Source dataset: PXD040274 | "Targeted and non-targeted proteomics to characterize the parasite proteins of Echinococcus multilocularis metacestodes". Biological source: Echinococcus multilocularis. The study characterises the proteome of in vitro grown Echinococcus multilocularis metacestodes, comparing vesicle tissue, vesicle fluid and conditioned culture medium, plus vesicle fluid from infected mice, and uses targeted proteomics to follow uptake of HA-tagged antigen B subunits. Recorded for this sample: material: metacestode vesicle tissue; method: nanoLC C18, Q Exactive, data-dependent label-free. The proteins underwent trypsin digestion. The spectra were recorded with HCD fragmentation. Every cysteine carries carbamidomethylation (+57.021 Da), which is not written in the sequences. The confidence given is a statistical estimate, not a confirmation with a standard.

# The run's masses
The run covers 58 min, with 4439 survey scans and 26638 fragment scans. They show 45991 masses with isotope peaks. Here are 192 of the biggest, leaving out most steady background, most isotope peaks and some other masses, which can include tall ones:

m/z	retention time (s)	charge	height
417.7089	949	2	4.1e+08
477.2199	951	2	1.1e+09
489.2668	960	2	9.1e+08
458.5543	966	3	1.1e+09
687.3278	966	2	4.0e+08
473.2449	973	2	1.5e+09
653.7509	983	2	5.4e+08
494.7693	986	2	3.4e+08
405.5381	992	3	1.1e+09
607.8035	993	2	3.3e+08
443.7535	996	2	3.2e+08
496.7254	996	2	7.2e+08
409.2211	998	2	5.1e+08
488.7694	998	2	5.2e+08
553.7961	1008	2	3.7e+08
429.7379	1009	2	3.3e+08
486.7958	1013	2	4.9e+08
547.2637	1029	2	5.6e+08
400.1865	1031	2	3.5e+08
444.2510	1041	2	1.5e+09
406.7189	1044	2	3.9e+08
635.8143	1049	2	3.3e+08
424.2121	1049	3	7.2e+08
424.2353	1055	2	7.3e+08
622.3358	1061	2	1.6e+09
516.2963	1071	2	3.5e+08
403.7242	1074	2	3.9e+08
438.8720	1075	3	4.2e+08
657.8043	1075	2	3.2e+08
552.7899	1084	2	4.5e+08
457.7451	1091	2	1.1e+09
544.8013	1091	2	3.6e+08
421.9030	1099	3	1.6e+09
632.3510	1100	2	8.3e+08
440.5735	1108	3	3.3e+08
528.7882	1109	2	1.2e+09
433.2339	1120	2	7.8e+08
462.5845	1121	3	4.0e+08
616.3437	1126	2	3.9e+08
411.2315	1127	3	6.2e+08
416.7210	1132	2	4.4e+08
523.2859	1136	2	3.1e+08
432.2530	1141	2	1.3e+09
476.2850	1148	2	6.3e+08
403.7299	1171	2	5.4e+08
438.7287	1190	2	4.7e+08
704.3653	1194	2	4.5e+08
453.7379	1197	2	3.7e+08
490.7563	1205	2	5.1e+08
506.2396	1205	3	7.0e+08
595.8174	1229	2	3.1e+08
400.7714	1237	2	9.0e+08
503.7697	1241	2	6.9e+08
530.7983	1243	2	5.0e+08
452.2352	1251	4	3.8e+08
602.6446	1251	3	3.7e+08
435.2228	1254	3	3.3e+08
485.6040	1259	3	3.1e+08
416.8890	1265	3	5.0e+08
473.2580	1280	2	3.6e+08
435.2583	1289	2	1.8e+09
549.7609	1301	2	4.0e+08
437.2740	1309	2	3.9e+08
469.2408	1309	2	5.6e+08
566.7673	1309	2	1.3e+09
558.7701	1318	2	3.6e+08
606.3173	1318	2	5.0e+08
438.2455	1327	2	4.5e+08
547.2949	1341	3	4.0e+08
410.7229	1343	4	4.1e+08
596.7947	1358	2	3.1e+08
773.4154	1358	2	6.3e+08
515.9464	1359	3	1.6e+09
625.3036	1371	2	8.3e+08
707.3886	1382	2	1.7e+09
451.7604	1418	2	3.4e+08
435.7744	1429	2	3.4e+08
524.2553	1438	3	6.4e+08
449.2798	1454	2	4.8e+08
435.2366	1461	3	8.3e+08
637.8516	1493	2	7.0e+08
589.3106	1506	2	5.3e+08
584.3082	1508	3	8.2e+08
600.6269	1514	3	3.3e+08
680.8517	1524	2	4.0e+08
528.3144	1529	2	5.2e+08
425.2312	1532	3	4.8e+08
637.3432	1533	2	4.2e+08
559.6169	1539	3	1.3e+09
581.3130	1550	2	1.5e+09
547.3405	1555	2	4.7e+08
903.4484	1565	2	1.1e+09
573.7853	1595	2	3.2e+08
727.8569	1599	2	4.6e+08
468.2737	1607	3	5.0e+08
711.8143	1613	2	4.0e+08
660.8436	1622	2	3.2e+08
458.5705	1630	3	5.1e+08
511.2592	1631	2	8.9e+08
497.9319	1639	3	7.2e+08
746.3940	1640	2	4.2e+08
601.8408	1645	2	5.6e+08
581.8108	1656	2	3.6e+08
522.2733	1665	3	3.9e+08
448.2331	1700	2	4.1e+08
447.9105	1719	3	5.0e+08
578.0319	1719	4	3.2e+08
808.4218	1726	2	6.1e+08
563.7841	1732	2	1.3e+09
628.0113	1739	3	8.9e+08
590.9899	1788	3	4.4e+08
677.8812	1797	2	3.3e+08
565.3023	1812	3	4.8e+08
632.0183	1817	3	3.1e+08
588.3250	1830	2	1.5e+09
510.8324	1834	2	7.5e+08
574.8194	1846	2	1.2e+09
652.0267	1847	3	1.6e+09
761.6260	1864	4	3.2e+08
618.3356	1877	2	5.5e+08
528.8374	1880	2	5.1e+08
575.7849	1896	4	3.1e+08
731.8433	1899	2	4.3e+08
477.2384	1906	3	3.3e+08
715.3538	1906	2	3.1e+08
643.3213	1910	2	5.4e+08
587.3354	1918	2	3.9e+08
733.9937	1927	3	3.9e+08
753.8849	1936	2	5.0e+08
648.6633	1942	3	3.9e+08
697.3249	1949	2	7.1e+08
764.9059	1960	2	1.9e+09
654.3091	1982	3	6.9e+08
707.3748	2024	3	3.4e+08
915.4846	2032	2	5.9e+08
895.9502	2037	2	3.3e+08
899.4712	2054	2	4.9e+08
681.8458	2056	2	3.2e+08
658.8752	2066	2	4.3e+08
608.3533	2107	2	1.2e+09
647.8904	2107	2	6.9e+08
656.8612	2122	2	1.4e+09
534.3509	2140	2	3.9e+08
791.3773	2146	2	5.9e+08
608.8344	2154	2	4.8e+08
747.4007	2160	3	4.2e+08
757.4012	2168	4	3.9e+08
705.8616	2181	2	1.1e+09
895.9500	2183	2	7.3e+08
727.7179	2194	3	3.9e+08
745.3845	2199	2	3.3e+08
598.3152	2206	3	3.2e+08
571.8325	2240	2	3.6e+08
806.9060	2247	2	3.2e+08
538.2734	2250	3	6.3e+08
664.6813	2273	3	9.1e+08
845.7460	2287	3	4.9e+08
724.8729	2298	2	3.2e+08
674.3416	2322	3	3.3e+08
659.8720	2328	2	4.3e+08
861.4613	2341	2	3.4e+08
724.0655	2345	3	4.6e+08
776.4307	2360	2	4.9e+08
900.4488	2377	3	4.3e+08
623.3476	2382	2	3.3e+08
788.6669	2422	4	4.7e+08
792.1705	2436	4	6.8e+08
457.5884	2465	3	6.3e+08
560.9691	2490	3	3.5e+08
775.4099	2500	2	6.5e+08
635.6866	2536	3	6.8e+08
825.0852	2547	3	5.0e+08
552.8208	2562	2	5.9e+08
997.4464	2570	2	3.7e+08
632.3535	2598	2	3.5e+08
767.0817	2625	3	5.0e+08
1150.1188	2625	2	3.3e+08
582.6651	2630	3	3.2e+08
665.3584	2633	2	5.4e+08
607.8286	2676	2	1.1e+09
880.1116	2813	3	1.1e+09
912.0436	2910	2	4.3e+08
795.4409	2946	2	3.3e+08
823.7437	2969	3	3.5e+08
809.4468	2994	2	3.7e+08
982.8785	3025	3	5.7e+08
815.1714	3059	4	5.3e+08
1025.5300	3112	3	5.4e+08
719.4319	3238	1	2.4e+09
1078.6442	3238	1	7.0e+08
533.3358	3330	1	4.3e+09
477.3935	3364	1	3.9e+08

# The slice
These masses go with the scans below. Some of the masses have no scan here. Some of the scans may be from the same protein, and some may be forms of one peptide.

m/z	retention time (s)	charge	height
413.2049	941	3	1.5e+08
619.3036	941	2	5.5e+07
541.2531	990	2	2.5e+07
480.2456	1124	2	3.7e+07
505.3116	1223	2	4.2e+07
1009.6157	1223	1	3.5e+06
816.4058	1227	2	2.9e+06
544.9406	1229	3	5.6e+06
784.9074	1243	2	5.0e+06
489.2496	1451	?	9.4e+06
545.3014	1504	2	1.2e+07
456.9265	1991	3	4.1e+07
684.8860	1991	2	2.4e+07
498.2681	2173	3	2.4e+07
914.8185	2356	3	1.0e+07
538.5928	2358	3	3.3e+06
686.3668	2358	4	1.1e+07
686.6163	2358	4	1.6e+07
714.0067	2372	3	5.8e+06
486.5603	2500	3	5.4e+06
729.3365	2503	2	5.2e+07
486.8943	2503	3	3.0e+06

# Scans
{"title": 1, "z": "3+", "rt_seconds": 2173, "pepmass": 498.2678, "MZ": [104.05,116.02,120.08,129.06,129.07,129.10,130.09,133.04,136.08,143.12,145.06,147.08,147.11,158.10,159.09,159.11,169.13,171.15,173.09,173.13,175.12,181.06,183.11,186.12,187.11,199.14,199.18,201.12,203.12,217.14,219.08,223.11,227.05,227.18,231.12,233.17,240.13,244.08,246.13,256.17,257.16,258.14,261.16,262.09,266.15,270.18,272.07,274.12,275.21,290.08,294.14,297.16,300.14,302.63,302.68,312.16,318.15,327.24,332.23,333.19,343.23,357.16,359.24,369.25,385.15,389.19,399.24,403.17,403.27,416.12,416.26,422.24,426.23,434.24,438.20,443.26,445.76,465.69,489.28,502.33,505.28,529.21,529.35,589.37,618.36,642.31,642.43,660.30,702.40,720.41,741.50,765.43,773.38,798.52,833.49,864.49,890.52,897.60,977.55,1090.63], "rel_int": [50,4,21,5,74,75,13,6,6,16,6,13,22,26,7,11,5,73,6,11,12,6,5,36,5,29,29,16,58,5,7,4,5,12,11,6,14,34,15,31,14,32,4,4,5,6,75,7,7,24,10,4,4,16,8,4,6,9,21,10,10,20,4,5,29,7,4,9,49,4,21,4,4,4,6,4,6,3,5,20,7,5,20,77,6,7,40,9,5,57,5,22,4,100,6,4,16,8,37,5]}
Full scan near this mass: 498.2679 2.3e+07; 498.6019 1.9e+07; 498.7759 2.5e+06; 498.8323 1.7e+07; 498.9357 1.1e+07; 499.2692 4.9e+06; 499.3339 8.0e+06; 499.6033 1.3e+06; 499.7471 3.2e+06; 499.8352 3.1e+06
Best match: ECILSGLMSVAGKK
Reliability: 0.99
What each peak is:
104.05 M immonium
129.10 y1-H2O
130.09 y1-NH3
133.04 C(cam) immonium
147.11 y1
240.13 internal-LSG-H2O
257.16 internal-AGK
258.14 internal-LSG
262.09 a2
272.07 b2-H2O
275.21 y2
290.08 b2
300.14 internal-MSV-H2O
318.15 internal-MSV
332.23 y3
385.15 b3-H2O
389.19 internal-SGLM
403.17 b3
403.27 y4
445.76 y9++
489.28 y10++
502.33 y5
589.37 y6
660.30 b6
702.40 y7-H2O
720.41 y7
773.38 b7
833.49 y8
890.52 y9
977.55 y10
1090.63 y11
Looks chimeric with: VVGVLLGALR, charge 2, m/z 498.83; its peaks: y1 175.12, b2 199.14, b3 256.17, y3 359.24, y4 416.26, y5 529.35, y6 642.43, y7 741.50, y8 798.52

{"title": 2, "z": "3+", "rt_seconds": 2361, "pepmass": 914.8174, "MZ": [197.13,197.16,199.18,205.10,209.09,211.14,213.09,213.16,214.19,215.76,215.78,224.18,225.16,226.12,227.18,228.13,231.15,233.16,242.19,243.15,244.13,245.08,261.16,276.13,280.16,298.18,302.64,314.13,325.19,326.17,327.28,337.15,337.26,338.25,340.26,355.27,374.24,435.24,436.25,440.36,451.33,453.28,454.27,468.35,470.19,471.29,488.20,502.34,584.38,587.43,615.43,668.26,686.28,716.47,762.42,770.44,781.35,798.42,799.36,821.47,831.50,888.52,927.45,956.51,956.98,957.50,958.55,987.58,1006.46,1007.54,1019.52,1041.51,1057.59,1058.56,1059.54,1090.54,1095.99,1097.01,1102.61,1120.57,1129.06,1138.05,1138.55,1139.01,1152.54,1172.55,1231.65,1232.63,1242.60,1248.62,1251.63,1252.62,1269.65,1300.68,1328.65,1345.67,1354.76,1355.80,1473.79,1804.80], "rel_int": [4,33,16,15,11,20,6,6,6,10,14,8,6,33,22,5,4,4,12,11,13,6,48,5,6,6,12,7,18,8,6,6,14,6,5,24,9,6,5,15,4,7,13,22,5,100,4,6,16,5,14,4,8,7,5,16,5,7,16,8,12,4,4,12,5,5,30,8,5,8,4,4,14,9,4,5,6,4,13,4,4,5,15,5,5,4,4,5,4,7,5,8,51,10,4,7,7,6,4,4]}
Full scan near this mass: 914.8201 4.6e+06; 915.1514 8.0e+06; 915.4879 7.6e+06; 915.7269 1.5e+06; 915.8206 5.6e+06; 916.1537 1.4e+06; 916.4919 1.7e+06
Best match: KLLIFTDGVDENKPDTWGELPLNK
Reliability: 0.99
What each peak is:
199.18 internal-LL-CO
211.14 internal-LP
213.09 internal-PD
214.19 a2
224.18 b2-H2O
225.16 b2-NH3
227.18 internal-LL
228.13 internal-LN
242.19 b2
243.15 y2-H2O
244.13 y2-NH3
245.08 internal-DE
261.16 y2
314.13 internal-PDT
325.19 internal-PLN
327.28 a3
337.26 b3-H2O
338.25 b3-NH3
340.26 internal-LLI
355.27 b3
374.24 y3
436.25 b8-NH3++
440.36 a4
451.33 b4-NH3
453.28 y4-H2O
454.27 y4-NH3
468.35 b4
471.29 y4
584.38 y5
587.43 a5
615.43 b5
716.47 b6
770.44 y7
831.50 b7
888.52 b8
956.51 y8
987.58 b9
1102.61 b10
1138.05 y20++
1231.65 b11
1232.63 b22-H2O++
1251.63 y11-H2O
1252.62 y11-NH3
1269.65 y11
1473.79 b13

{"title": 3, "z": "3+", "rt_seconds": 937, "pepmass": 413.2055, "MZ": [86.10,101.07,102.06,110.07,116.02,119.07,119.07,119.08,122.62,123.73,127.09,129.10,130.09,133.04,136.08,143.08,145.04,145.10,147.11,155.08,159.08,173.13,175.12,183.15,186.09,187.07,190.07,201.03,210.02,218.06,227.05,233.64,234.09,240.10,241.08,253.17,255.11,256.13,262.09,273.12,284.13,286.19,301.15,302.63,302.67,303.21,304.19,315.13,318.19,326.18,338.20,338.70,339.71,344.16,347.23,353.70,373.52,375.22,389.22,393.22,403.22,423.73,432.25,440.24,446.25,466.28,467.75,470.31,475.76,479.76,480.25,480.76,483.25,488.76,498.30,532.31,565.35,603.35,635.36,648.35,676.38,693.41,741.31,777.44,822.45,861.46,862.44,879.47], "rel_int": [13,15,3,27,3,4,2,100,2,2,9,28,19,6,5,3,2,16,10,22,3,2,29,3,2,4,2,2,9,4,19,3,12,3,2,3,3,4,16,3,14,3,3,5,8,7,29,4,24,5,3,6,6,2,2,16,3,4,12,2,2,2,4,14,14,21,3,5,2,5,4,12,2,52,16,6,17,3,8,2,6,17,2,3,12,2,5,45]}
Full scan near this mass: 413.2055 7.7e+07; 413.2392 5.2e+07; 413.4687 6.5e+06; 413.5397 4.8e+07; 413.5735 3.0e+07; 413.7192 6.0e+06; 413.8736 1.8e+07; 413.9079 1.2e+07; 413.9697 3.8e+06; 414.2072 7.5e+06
Best match: TCPGEQVYKR
Reliability: 0.99
What each peak is:
101.07 Q immonium
102.06 E immonium
133.04 C(cam) immonium
136.08 Y immonium
175.12 y1
233.64 y3++
234.09 a2
262.09 b2
284.13 internal-PGE
286.19 y2-NH3
303.21 y2
315.13 internal-GEQ
326.18 y8+++
338.70 y5-NH3++
440.24 y7++
466.28 y3
479.76 y8-H2O++
480.25 y8-NH3++
488.76 y8++
565.35 y4
676.38 y5-NH3
693.41 y5
822.45 y6
861.46 y7-H2O
862.44 y7-NH3
879.47 y7
Looks chimeric with: LRVEHAANSLK, charge 3, m/z 413.24; its peaks: y1 147.11, y3 347.23, b4 498.30, y5 532.31, y6 603.35, b5 635.36, b7 777.44

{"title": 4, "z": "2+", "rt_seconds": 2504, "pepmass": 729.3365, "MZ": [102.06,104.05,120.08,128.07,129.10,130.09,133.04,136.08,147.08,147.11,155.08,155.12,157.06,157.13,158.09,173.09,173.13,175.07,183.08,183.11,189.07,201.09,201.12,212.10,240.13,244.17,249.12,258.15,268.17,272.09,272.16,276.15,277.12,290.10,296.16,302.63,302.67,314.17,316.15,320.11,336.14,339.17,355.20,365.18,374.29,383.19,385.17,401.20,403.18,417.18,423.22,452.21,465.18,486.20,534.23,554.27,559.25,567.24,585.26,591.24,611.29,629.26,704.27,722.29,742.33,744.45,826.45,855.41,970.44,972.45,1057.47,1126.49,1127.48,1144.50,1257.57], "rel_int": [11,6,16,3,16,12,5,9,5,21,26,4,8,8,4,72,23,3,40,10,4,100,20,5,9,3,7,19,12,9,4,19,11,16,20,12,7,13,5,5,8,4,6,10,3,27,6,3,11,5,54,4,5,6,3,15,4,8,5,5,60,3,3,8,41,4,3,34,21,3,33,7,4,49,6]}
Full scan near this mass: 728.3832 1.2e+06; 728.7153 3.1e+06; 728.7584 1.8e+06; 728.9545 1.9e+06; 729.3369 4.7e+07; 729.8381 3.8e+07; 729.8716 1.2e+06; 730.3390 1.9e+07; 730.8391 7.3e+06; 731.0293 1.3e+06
Best match: EALSSDLMGMFEK
Reliability: 0.99
What each peak is:
102.06 a1
104.05 M immonium
120.08 F immonium
129.10 y1-H2O
130.09 y1-NH3
147.08 internal-SS-CO
147.11 y1
157.06 internal-SS-H2O
173.09 a2
175.07 internal-SS
183.08 b2-H2O
189.07 internal-MG
201.09 b2
249.12 internal-FE-CO
258.15 y2-H2O
272.09 internal-SSD-H2O
272.16 internal-ALS
276.15 y2
277.12 internal-FE
290.10 internal-SSD
296.16 b3-H2O
314.17 b3
316.15 internal-SDL
320.11 internal-MGM
336.14 internal-GMF
383.19 b4-H2O
401.20 b4
403.18 internal-LSSD
417.18 internal-DLMG
423.22 y3
554.27 y4
585.26 b6-H2O
611.29 y5
742.33 y6
855.41 y7
970.44 y8
1057.47 y9
1126.49 y10-H2O
1127.48 y10-NH3
1144.50 y10

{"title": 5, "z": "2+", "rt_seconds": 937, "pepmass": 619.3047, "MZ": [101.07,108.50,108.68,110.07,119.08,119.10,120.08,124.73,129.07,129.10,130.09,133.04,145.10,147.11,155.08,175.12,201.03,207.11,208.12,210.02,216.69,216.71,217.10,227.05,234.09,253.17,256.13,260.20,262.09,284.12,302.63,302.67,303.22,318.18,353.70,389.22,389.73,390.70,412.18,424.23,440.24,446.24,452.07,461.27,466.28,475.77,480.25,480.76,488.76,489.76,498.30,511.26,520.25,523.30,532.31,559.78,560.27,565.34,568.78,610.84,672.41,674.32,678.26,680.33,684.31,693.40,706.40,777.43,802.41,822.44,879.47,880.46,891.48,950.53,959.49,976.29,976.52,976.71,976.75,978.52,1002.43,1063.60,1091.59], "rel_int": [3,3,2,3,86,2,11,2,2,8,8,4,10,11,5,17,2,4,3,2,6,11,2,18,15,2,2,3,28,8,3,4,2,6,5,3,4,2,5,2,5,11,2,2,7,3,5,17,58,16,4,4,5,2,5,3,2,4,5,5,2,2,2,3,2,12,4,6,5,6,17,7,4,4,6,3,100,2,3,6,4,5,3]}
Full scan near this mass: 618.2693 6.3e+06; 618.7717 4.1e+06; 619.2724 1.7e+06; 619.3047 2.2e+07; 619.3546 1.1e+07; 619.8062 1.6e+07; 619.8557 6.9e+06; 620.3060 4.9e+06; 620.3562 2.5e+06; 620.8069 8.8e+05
Same neutral mass as scan 3, at another charge and at about the same time. The peaks in common include scan 3's y2, y3, y4, y5, y6, y7, y7++ and y8++.
Best match: TCPGEQVYKR
Reliability: 0.99
What each peak is:
101.07 Q immonium
133.04 C(cam) immonium
155.08 internal-PG
175.12 y1
234.09 a2
262.09 b2
284.12 internal-PGE
303.22 y2
412.18 internal-PGEQ
440.24 y7++
466.28 y3
480.25 y8-NH3++
488.76 y8++
559.78 y9-H2O++
560.27 y9-NH3++
565.34 y4
568.78 y9++
693.40 y5
822.44 y6
879.47 y7
959.49 y8-NH3
976.52 y8
Looks chimeric with: LRVEHAANSLK, charge 2, m/z 619.35; its peaks: y1 147.11, y2 260.20, y4 461.27, b4 498.30, y5 532.31, b6 706.40, b7 777.43, b8 891.48, b9 978.52, b10 1091.59

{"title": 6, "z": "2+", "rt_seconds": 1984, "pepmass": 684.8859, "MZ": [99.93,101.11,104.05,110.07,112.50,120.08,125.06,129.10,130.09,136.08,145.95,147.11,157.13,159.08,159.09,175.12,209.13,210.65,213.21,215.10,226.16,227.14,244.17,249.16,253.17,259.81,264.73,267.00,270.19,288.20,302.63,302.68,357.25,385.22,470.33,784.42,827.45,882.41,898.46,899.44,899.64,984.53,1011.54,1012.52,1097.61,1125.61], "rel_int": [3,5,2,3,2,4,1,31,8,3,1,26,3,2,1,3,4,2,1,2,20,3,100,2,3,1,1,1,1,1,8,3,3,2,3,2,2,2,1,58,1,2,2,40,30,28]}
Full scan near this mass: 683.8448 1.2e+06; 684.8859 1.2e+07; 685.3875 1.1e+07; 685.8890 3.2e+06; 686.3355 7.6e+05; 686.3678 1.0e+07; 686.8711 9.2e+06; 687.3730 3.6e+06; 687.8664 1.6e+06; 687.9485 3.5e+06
Best match: LRDWNVDLIPK
Reliability: 0.99
What each peak is:
101.11 K immonium
129.10 y1-H2O
130.09 y1-NH3
147.11 y1
159.09 W immonium
215.10 internal-VD
226.16 y2-H2O
227.14 y2-NH3
244.17 y2
253.17 b2-NH3
270.19 b2
357.25 y3
385.22 b3
470.33 y4
784.42 b6
882.41 b7-NH3
899.44 b7
984.53 a8
1012.52 b8
1097.61 a9
1125.61 b9

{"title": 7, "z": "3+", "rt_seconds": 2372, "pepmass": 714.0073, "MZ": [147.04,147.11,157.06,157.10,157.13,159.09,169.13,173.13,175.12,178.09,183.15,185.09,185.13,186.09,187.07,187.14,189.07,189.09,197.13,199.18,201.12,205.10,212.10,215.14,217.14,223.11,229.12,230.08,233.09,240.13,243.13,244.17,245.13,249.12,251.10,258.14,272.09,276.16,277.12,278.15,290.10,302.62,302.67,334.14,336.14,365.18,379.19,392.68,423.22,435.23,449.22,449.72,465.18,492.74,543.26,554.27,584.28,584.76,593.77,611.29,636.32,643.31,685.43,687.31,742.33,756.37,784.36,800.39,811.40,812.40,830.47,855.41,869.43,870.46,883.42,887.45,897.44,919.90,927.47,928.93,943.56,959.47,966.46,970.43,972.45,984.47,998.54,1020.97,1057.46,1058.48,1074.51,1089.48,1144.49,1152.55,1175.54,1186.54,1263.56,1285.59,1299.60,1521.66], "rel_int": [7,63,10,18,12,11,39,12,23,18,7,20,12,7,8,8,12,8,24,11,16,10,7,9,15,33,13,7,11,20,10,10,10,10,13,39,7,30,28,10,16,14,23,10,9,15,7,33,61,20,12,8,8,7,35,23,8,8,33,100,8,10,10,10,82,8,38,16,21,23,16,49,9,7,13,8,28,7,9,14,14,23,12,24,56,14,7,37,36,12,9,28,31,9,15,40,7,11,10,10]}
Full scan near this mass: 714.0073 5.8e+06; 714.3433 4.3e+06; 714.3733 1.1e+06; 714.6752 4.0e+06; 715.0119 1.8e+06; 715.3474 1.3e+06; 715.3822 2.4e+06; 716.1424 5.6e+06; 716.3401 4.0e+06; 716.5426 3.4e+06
Compared with scan 4, this peptide measures about 682.34 Da heavier. Recurring here: that scan's y3, y4, y5, y6, y7, y8, y9 and y10. Moved by the same mass: scan 4's b2 to 883.42 (b8 here).
Best match: VPSNEREALSSDLMGMFEK
Reliability: 0.99
What each peak is:
147.11 y1
157.10 internal-PS-CO
157.13 internal-AL-CO
169.13 a2
173.13 internal-LS-CO
185.09 internal-PS
185.13 internal-AL
189.07 internal-MG
197.13 b2
201.12 internal-LS
217.14 internal-LM-CO
229.12 internal-DL
245.13 internal-LM
249.12 internal-FE-CO
258.14 y2-H2O
272.09 internal-SSD-H2O
276.16 y2
277.12 internal-FE
290.10 internal-SSD
336.14 internal-GMF
423.22 y3
465.18 internal-GMFE
554.27 y4
584.28 internal-PSNER
611.29 y5
643.31 b12++
742.33 y6
756.37 b14-H2O++
812.40 b7
855.41 y7
883.42 b8
928.93 y16++
970.43 y8
972.45 y17++
1020.97 y18++
1057.46 y9
1144.49 y10
1152.55 b11-H2O
1285.59 b12

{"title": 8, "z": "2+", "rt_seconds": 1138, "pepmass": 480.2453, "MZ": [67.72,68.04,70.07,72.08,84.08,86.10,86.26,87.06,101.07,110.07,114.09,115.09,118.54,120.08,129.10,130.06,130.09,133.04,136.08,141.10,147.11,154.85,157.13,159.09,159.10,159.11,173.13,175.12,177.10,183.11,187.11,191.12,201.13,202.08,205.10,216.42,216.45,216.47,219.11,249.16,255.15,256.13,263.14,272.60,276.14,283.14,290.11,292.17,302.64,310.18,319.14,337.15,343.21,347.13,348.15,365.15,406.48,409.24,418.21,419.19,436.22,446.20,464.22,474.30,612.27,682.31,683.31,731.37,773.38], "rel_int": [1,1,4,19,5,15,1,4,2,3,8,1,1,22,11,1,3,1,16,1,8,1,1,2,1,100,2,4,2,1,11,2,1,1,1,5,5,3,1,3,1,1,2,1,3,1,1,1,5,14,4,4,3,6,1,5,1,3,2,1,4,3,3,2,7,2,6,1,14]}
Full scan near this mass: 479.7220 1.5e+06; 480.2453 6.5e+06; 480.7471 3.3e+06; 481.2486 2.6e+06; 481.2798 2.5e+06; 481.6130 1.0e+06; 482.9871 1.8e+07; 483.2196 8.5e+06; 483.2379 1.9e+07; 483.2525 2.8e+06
Best match: SVGGSYVYK
Reliability: 0.95
What each peak is:
72.08 V immonium
84.08 K-NH3 immonium
129.10 y1-H2O
130.09 y1-NH3
136.08 Y immonium
147.11 y1
159.11 a2
187.11 b2
202.08 internal-GGS
263.14 internal-YV
283.14 b4-H2O
292.17 y2-H2O
310.18 y2
365.15 internal-GGSY
409.24 y3
773.38 y7

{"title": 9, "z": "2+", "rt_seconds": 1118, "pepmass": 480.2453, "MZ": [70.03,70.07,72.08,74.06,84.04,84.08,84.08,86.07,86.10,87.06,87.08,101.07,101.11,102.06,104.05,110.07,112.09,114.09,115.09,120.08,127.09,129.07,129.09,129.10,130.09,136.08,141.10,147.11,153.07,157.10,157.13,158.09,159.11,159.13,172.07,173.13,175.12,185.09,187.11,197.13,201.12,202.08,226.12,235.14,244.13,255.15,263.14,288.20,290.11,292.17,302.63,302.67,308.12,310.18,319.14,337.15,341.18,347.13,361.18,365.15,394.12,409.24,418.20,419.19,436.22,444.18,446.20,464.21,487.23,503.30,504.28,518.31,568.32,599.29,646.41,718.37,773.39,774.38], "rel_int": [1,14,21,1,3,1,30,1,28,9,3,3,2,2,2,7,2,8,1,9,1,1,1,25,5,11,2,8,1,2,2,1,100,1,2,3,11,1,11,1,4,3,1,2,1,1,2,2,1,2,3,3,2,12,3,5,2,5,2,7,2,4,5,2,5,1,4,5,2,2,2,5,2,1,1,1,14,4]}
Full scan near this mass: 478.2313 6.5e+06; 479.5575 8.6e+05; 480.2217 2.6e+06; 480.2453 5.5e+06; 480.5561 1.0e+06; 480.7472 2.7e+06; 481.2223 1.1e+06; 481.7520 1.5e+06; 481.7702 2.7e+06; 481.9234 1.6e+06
Same precursor as scan 8 and at about the same time. Shared peaks include scan 8's b2, y1, y2, y3 and y7.
Best match: SVGGSYVYK
Reliability: 0.98
What each peak is:
72.08 V immonium
84.08 K-NH3 immonium
101.11 K immonium
129.10 y1-H2O
130.09 y1-NH3
136.08 Y immonium
147.11 y1
157.10 internal-VG
159.11 a2
187.11 b2
202.08 internal-GGS
226.12 b3-H2O
235.14 internal-YV-CO
244.13 b3
263.14 internal-YV
290.11 internal-GSY-H2O
292.17 y2-H2O
308.12 internal-GSY
310.18 y2
365.15 internal-GGSY
409.24 y3
773.39 y7

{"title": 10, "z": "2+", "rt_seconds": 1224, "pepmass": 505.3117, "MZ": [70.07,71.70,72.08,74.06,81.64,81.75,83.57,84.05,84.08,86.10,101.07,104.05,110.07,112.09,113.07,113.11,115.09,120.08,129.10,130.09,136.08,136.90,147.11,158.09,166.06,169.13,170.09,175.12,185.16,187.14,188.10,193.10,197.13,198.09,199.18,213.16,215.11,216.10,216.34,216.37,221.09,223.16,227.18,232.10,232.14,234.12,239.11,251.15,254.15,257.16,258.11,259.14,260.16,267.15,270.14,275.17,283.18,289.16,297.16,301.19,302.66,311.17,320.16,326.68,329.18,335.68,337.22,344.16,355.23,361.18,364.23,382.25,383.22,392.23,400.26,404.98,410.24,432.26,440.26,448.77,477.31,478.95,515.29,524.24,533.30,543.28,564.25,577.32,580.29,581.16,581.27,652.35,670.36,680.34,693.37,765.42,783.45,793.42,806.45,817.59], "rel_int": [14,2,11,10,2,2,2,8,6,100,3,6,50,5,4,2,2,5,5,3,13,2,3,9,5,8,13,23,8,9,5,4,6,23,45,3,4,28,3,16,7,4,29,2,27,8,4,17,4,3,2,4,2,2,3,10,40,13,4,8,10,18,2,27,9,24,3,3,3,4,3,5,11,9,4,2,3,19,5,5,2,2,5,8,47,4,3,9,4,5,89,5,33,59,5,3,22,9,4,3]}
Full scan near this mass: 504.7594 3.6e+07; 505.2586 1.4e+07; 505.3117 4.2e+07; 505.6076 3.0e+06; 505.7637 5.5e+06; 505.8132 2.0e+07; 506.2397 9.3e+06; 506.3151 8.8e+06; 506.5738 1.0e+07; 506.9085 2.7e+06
Best match: LLLHTGVTR
Reliability: 0.99
What each peak is:
72.08 V immonium
74.06 T immonium
86.10 L/I immonium
110.07 H immonium
112.09 R-NH3 immonium
158.09 y1-NH3
175.12 y1
199.18 a2
223.16 internal-LH-CO
227.18 b2
239.11 internal-HT
251.15 internal-LH
259.14 y2-NH3
326.68 y6-H2O++
335.68 y6++
364.23 internal-LLH
383.22 y7-H2O++
392.23 y7++
432.26 y4
440.26 y8-NH3++
448.77 y8++
477.31 b4
515.29 y5-H2O
533.30 y5
652.35 y6-H2O
670.36 y6
783.45 y7
Looks chimeric with: GGTLVGYEGR, charge 2, m/z 504.76; its peaks: b3 216.10, y2 232.14, b4 329.18, y3 361.18, y4 524.24, y5 581.27, y6 680.34, y7 793.42

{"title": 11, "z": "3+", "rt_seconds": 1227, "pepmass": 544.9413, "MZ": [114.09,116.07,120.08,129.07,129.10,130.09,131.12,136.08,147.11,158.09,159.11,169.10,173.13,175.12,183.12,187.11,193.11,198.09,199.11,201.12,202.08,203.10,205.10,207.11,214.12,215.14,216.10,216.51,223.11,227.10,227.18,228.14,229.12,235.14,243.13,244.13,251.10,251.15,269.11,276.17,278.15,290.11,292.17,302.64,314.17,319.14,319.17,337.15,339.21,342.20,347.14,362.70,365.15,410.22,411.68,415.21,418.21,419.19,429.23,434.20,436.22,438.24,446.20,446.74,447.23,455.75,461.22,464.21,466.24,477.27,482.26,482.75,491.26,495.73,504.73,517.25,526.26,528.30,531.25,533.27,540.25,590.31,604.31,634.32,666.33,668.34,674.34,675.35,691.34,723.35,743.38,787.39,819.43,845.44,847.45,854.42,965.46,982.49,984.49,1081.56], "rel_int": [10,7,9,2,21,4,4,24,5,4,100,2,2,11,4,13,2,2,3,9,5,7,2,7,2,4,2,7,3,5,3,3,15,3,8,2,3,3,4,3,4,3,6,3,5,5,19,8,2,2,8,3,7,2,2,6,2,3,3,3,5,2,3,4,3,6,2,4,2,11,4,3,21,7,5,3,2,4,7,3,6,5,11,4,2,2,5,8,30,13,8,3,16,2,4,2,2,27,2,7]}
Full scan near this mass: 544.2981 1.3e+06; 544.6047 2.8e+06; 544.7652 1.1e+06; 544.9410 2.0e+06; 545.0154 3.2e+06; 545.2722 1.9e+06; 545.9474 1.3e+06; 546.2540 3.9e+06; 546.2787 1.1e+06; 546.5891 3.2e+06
Best match: SVGGSYVYKGTVDSGR via the M+1 peak
Reliability: 0.99
What each peak is:
136.08 Y immonium
158.09 y1-NH3
159.11 a2
169.10 b2-H2O
173.13 internal-TV-CO
175.12 y1
187.11 b2
201.12 internal-TV
202.08 internal-GGS
214.12 internal-VGG
223.11 internal-SY-CO
251.10 internal-SY
292.17 internal-YK
319.17 y3
365.15 internal-GGSY
410.22 y8++
434.20 y4
533.27 y5
634.32 y6
666.33 y12++
691.34 y7
723.35 y14++
819.43 y8
982.49 y9
1081.56 y10

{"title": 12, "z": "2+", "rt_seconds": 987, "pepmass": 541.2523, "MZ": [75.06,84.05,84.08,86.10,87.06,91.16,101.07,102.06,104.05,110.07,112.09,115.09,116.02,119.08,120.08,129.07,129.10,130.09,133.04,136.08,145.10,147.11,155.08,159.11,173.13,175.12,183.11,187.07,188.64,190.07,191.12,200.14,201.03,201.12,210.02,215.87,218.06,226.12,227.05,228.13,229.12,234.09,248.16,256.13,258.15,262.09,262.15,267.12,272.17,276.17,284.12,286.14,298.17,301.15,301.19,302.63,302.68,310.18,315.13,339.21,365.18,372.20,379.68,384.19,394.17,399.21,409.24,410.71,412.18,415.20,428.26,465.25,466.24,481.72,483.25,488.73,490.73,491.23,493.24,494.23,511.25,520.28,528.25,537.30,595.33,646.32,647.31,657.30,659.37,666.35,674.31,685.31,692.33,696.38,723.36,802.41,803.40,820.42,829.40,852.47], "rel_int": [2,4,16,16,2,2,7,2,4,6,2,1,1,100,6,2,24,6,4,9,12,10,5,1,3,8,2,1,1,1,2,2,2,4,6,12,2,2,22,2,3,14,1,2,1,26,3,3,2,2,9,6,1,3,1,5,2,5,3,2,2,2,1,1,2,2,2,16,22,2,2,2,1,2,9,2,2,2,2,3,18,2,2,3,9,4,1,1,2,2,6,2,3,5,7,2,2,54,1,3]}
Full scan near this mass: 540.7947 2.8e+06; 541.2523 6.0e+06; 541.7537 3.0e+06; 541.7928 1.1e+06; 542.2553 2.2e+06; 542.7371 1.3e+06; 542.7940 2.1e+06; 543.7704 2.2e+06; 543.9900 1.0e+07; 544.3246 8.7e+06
Relative to scan 3, this peptide measures about 156.10 Da lighter. Shared peaks include scan 3's b2. Shifted by that mass: scan 3's y2 to 147.11 (y1 here), y3 to 310.18 (y2 here), y4 to 409.24 (y3 here), y5 to 537.30 (y4 here), y6 to 666.35 (y5 here).
Best match: TCPGEQVYK
Reliability: 0.99
What each peak is:
84.05 E-H2O immonium
84.08 K-NH3 immonium
101.07 Q immonium
102.06 E immonium
129.10 y1-H2O
130.09 y1-NH3
133.04 C(cam) immonium
136.08 Y immonium
147.11 y1
234.09 a2
262.09 b2
284.12 internal-PGE
310.18 y2
315.13 internal-GEQ
409.24 y3
410.71 y7++
412.18 internal-PGEQ
481.72 y8-H2O++
490.73 y8++
491.23 y8++ 13C
511.25 internal-PGEQV
520.28 y4-NH3
537.30 y4
666.35 y5
674.31 internal-PGEQVY
723.36 y6
802.41 y7-H2O
803.40 y7-NH3
820.42 y7

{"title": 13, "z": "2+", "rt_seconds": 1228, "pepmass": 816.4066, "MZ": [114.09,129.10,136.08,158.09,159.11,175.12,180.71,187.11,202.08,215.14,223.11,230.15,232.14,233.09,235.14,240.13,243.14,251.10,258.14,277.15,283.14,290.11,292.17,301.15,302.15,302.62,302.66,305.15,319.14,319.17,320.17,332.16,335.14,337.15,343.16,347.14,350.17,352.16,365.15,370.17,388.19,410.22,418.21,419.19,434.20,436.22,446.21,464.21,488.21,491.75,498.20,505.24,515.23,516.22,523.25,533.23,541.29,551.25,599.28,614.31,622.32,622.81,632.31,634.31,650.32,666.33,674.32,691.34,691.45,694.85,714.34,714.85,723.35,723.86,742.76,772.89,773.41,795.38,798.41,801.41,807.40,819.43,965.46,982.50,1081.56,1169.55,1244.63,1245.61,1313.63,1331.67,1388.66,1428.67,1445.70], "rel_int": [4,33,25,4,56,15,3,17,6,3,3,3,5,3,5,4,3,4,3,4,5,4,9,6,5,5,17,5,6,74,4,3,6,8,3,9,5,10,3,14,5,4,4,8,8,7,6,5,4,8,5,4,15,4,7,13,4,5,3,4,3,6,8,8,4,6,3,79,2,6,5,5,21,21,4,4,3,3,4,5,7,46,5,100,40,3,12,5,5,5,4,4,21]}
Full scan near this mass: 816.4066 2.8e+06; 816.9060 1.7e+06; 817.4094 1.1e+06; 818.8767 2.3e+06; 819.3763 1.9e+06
Relative to scan 8, the neutral mass is about 672.32 Da heavier. Shared peaks include that scan's b2. Moved by the same mass: scan 8's y1 to 819.43 (y8 here), y2 to 982.50 (y9 here), y3 to 1081.56 (y10 here), y7 to 1445.70 (y14 here).
Best match: SVGGSYVYKGTVDSGR
Reliability: 0.99
What each peak is:
136.08 Y immonium
158.09 y1-NH3
159.11 a2
175.12 y1
187.11 b2
202.08 internal-GGS
223.11 internal-SY-CO
232.14 y2
233.09 internal-SY-H2O
240.13 internal-GTV-H2O
251.10 internal-SY
258.14 internal-GTV
283.14 b4-H2O
292.17 internal-YK
301.15 b4
302.15 y3-NH3
319.17 y3
332.16 internal-SYV-H2O
350.17 internal-SYV
370.17 b5-H2O
388.19 b5
410.22 y8++
434.20 y4
491.75 y9++
523.25 a6
533.23 b6-H2O
541.29 y10++
551.25 b6
614.31 y11-NH3++
622.32 a7
622.81 y11++
632.31 b7-H2O
634.31 y6
650.32 b7
666.33 y12++
674.32 y7-NH3
691.34 y7
694.85 y13++
714.34 y14-H2O++
714.85 y14-NH3++
723.35 y14++
723.86 y14++ 13C
772.89 y15++
795.38 b8-H2O
801.41 y8-H2O
807.40 prec-H2O++
819.43 y8
965.46 y9-NH3
982.50 y9
1081.56 y10
1244.63 y11
1313.63 b13
1331.67 y12
1428.67 y14-NH3
1445.70 y14

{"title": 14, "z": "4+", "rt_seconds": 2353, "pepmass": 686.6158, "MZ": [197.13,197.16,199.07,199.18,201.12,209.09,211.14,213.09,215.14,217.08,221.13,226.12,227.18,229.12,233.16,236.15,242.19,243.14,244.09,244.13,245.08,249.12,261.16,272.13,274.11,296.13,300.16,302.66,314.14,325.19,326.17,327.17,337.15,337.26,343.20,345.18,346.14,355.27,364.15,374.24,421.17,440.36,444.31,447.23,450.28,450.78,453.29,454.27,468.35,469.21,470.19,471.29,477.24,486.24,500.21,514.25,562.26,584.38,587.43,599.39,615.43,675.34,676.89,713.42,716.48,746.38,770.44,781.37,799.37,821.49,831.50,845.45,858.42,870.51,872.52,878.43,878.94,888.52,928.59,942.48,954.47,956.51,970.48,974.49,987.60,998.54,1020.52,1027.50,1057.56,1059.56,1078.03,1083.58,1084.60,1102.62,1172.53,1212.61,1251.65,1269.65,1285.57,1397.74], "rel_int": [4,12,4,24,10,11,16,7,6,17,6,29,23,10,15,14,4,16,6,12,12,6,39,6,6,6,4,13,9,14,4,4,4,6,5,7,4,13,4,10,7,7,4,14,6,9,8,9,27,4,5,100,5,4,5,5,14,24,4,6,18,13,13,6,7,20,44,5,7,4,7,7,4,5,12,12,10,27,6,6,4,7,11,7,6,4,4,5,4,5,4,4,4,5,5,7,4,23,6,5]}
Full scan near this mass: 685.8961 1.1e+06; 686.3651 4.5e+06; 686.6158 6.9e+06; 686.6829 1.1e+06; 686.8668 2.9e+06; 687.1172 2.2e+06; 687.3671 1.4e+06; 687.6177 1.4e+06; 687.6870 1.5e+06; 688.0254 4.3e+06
Best match: KLLIFTDGVDENKPDTWGELPLNK via the M+1 peak
Reliability: 0.99
What each peak is:
199.07 internal-TD-H2O
199.18 internal-LL-CO
211.14 internal-LP
213.09 internal-PD
217.08 internal-TD
221.13 internal-FT-CO
227.18 internal-LL
236.15 y4++
242.19 b2
243.14 y2-H2O
244.09 internal-EN
244.13 y2-NH3
245.08 internal-DE
249.12 internal-FT
261.16 y2
272.13 internal-DGV
274.11 internal-TDG
296.13 internal-PDT-H2O
300.16 internal-GEL
314.14 internal-PDT
325.19 internal-PLN
337.26 b3-H2O
346.14 internal-FTD-H2O
355.27 b3
364.15 internal-FTD
374.24 y3
421.17 internal-FTDG
440.36 a4
453.29 y4-H2O
454.27 y4-NH3
468.35 b4
471.29 y4
486.24 internal-WGEL
500.21 internal-PDTW
584.38 y5
587.43 a5
615.43 b5
713.42 y6
716.48 b6
770.44 y7
831.50 b7
870.51 b8-H2O
878.43 y15++
888.52 b8
956.51 y8
987.60 b9
1057.56 y9
1084.60 b10-H2O
1102.62 b10
1251.65 y11-H2O
1269.65 y11
1397.74 y12

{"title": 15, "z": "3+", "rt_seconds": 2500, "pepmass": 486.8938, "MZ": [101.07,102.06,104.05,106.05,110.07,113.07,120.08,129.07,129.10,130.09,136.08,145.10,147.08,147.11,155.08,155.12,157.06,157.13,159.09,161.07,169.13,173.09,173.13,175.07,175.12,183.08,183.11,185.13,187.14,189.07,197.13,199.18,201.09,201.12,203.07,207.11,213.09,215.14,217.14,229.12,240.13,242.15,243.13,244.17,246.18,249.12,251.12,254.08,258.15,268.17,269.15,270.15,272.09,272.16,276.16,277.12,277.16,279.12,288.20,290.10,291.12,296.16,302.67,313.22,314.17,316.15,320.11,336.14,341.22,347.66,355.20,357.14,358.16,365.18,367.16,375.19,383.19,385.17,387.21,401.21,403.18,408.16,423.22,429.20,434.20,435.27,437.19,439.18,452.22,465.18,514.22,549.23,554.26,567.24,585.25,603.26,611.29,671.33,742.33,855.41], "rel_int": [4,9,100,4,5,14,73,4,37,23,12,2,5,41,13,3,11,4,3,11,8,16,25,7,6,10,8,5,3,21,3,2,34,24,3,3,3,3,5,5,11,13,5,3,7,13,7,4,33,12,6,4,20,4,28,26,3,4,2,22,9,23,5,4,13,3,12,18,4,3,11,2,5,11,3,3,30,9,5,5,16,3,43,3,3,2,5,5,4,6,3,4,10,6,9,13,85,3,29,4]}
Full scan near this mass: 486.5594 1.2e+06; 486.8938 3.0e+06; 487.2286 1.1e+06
Best match: EALSSDLMGMFEK via the M+1 peak
Reliability: 0.99
What each peak is:
102.06 a1
104.05 M immonium
120.08 F immonium
129.10 y1-H2O
130.09 y1-NH3
147.08 internal-SS-CO
147.11 y1
157.06 internal-SS-H2O
157.13 internal-AL-CO
161.07 internal-MG-CO
173.09 a2
173.13 internal-LS-CO
175.07 internal-SS
183.08 b2-H2O
183.11 internal-LS-H2O
185.13 internal-AL
189.07 internal-MG
201.09 b2
201.12 internal-LS
203.07 internal-SD
229.12 internal-DL
249.12 internal-FE-CO
251.12 internal-MF-CO
258.15 y2-H2O
272.09 internal-SSD-H2O
272.16 internal-ALS
276.16 y2
277.12 internal-FE
279.12 internal-MF
290.10 internal-SSD
296.16 b3-H2O
314.17 b3
316.15 internal-SDL
320.11 internal-MGM
336.14 internal-GMF
383.19 b4-H2O
401.21 b4
403.18 internal-LSSD
408.16 internal-MFE
423.22 y3
465.18 internal-GMFE
554.26 y4
585.25 b6-H2O
603.26 b6
611.29 y5
742.33 y6
855.41 y7

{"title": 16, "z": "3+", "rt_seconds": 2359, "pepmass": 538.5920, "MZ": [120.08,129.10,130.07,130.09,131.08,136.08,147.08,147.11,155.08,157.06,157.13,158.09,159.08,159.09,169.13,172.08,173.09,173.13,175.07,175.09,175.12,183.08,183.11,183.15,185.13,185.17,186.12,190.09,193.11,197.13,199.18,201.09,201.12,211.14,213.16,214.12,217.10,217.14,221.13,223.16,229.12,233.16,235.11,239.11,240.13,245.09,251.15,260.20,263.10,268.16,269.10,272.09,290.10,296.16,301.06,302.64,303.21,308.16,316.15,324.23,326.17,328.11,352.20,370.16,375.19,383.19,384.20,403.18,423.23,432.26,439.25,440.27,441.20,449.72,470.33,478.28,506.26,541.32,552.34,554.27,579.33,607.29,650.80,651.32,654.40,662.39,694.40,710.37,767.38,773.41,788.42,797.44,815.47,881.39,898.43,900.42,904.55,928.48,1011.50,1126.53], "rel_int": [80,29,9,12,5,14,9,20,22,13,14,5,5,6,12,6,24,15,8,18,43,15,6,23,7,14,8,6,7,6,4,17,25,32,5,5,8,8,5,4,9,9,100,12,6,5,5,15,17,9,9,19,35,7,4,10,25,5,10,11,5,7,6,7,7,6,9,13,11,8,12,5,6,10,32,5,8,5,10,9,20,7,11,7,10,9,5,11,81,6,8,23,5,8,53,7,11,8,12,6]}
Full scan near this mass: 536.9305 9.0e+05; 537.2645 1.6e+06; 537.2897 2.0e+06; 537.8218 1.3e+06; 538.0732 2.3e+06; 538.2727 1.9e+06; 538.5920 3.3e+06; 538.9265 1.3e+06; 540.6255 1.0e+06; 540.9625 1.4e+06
Relative to scan 4, this peptide measures about 156.10 Da heavier. Shared peaks include scan 4's b2. Shifted by that mass: that scan's y1 to 303.21 (y2 here), y2 to 432.26 (y3 here), y3 to 579.33 (y4 here), y4 to 710.37 (y5 here), y5 to 767.38 (y6 here).
Best match: EALSSDLMGMFEKR
Reliability: 0.99
What each peak is:
120.08 F immonium
158.09 y1-NH3
173.09 a2
175.12 y1
183.08 b2-H2O
201.09 b2
272.09 internal-SSD-H2O
290.10 internal-SSD
296.16 b3-H2O
303.21 y2
316.15 internal-SDL
375.19 y6-H2O++
383.19 b4-H2O
384.20 y6++
403.18 internal-LSSD
432.26 y3
441.20 y7-NH3++
449.72 y7++
506.26 y8++
579.33 y4
607.29 y10++
650.80 y11++
710.37 y5
767.38 y6
881.39 y7-NH3
898.43 y7
1011.50 y8
1126.53 y9

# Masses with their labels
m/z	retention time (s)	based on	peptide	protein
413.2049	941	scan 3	TCPGEQVYKR	Rab GDP dissociation inhibitor (A0A068YD19)
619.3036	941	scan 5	TCPGEQVYKR	Rab GDP dissociation inhibitor (A0A068YD19)
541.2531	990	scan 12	TCPGEQVYK	Rab GDP dissociation inhibitor (A0A068YD19)
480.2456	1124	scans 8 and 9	SVGGSYVYK	Rab GDP dissociation inhibitor (A0A068YD19)
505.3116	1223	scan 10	LLLHTGVTR	Rab GDP dissociation inhibitor (A0A068YD19)
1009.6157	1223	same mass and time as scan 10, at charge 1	LLLHTGVTR	Rab GDP dissociation inhibitor (A0A068YD19)
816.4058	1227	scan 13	SVGGSYVYKGTVDSGR	Rab GDP dissociation inhibitor (A0A068YD19)
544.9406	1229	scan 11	SVGGSYVYKGTVDSGR via the M+1 peak	Rab GDP dissociation inhibitor (A0A068YD19)
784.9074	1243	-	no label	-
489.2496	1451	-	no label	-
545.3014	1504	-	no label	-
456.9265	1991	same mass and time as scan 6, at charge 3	LRDWNVDLIPK	Rab GDP dissociation inhibitor (A0A068YD19)
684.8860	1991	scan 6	LRDWNVDLIPK	Rab GDP dissociation inhibitor (A0A068YD19)
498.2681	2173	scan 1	ECILSGLMSVAGKK	Rab GDP dissociation inhibitor (A0A068YD19)
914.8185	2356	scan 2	KLLIFTDGVDENKPDTWGELPLNK	Rab GDP dissociation inhibitor (A0A068YD19)
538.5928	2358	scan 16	EALSSDLMGMFEKR	Rab GDP dissociation inhibitor (A0A068YD19)
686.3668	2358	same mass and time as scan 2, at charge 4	KLLIFTDGVDENKPDTWGELPLNK	Rab GDP dissociation inhibitor (A0A068YD19)
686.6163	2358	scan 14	KLLIFTDGVDENKPDTWGELPLNK via the M+1 peak	Rab GDP dissociation inhibitor (A0A068YD19)
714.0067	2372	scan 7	VPSNEREALSSDLMGMFEK	Rab GDP dissociation inhibitor (A0A068YD19)
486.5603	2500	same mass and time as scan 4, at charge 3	EALSSDLMGMFEK	Rab GDP dissociation inhibitor (A0A068YD19)
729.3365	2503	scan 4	EALSSDLMGMFEK	Rab GDP dissociation inhibitor (A0A068YD19)
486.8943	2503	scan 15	EALSSDLMGMFEK via the M+1 peak	Rab GDP dissociation inhibitor (A0A068YD19)

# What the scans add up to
- Scans 1, 2, 3, 4, 5, 6, 7, 8, 9, 10, 11, 12, 13, 14, 15 and 16: 11 peptides of Rab GDP dissociation inhibitor (EmuJ_000767200, A0A068YD19). These scans cover residues 16-29, 59-79, 90-98, 104-119, 123-142 and 146-169 of its 447 residues.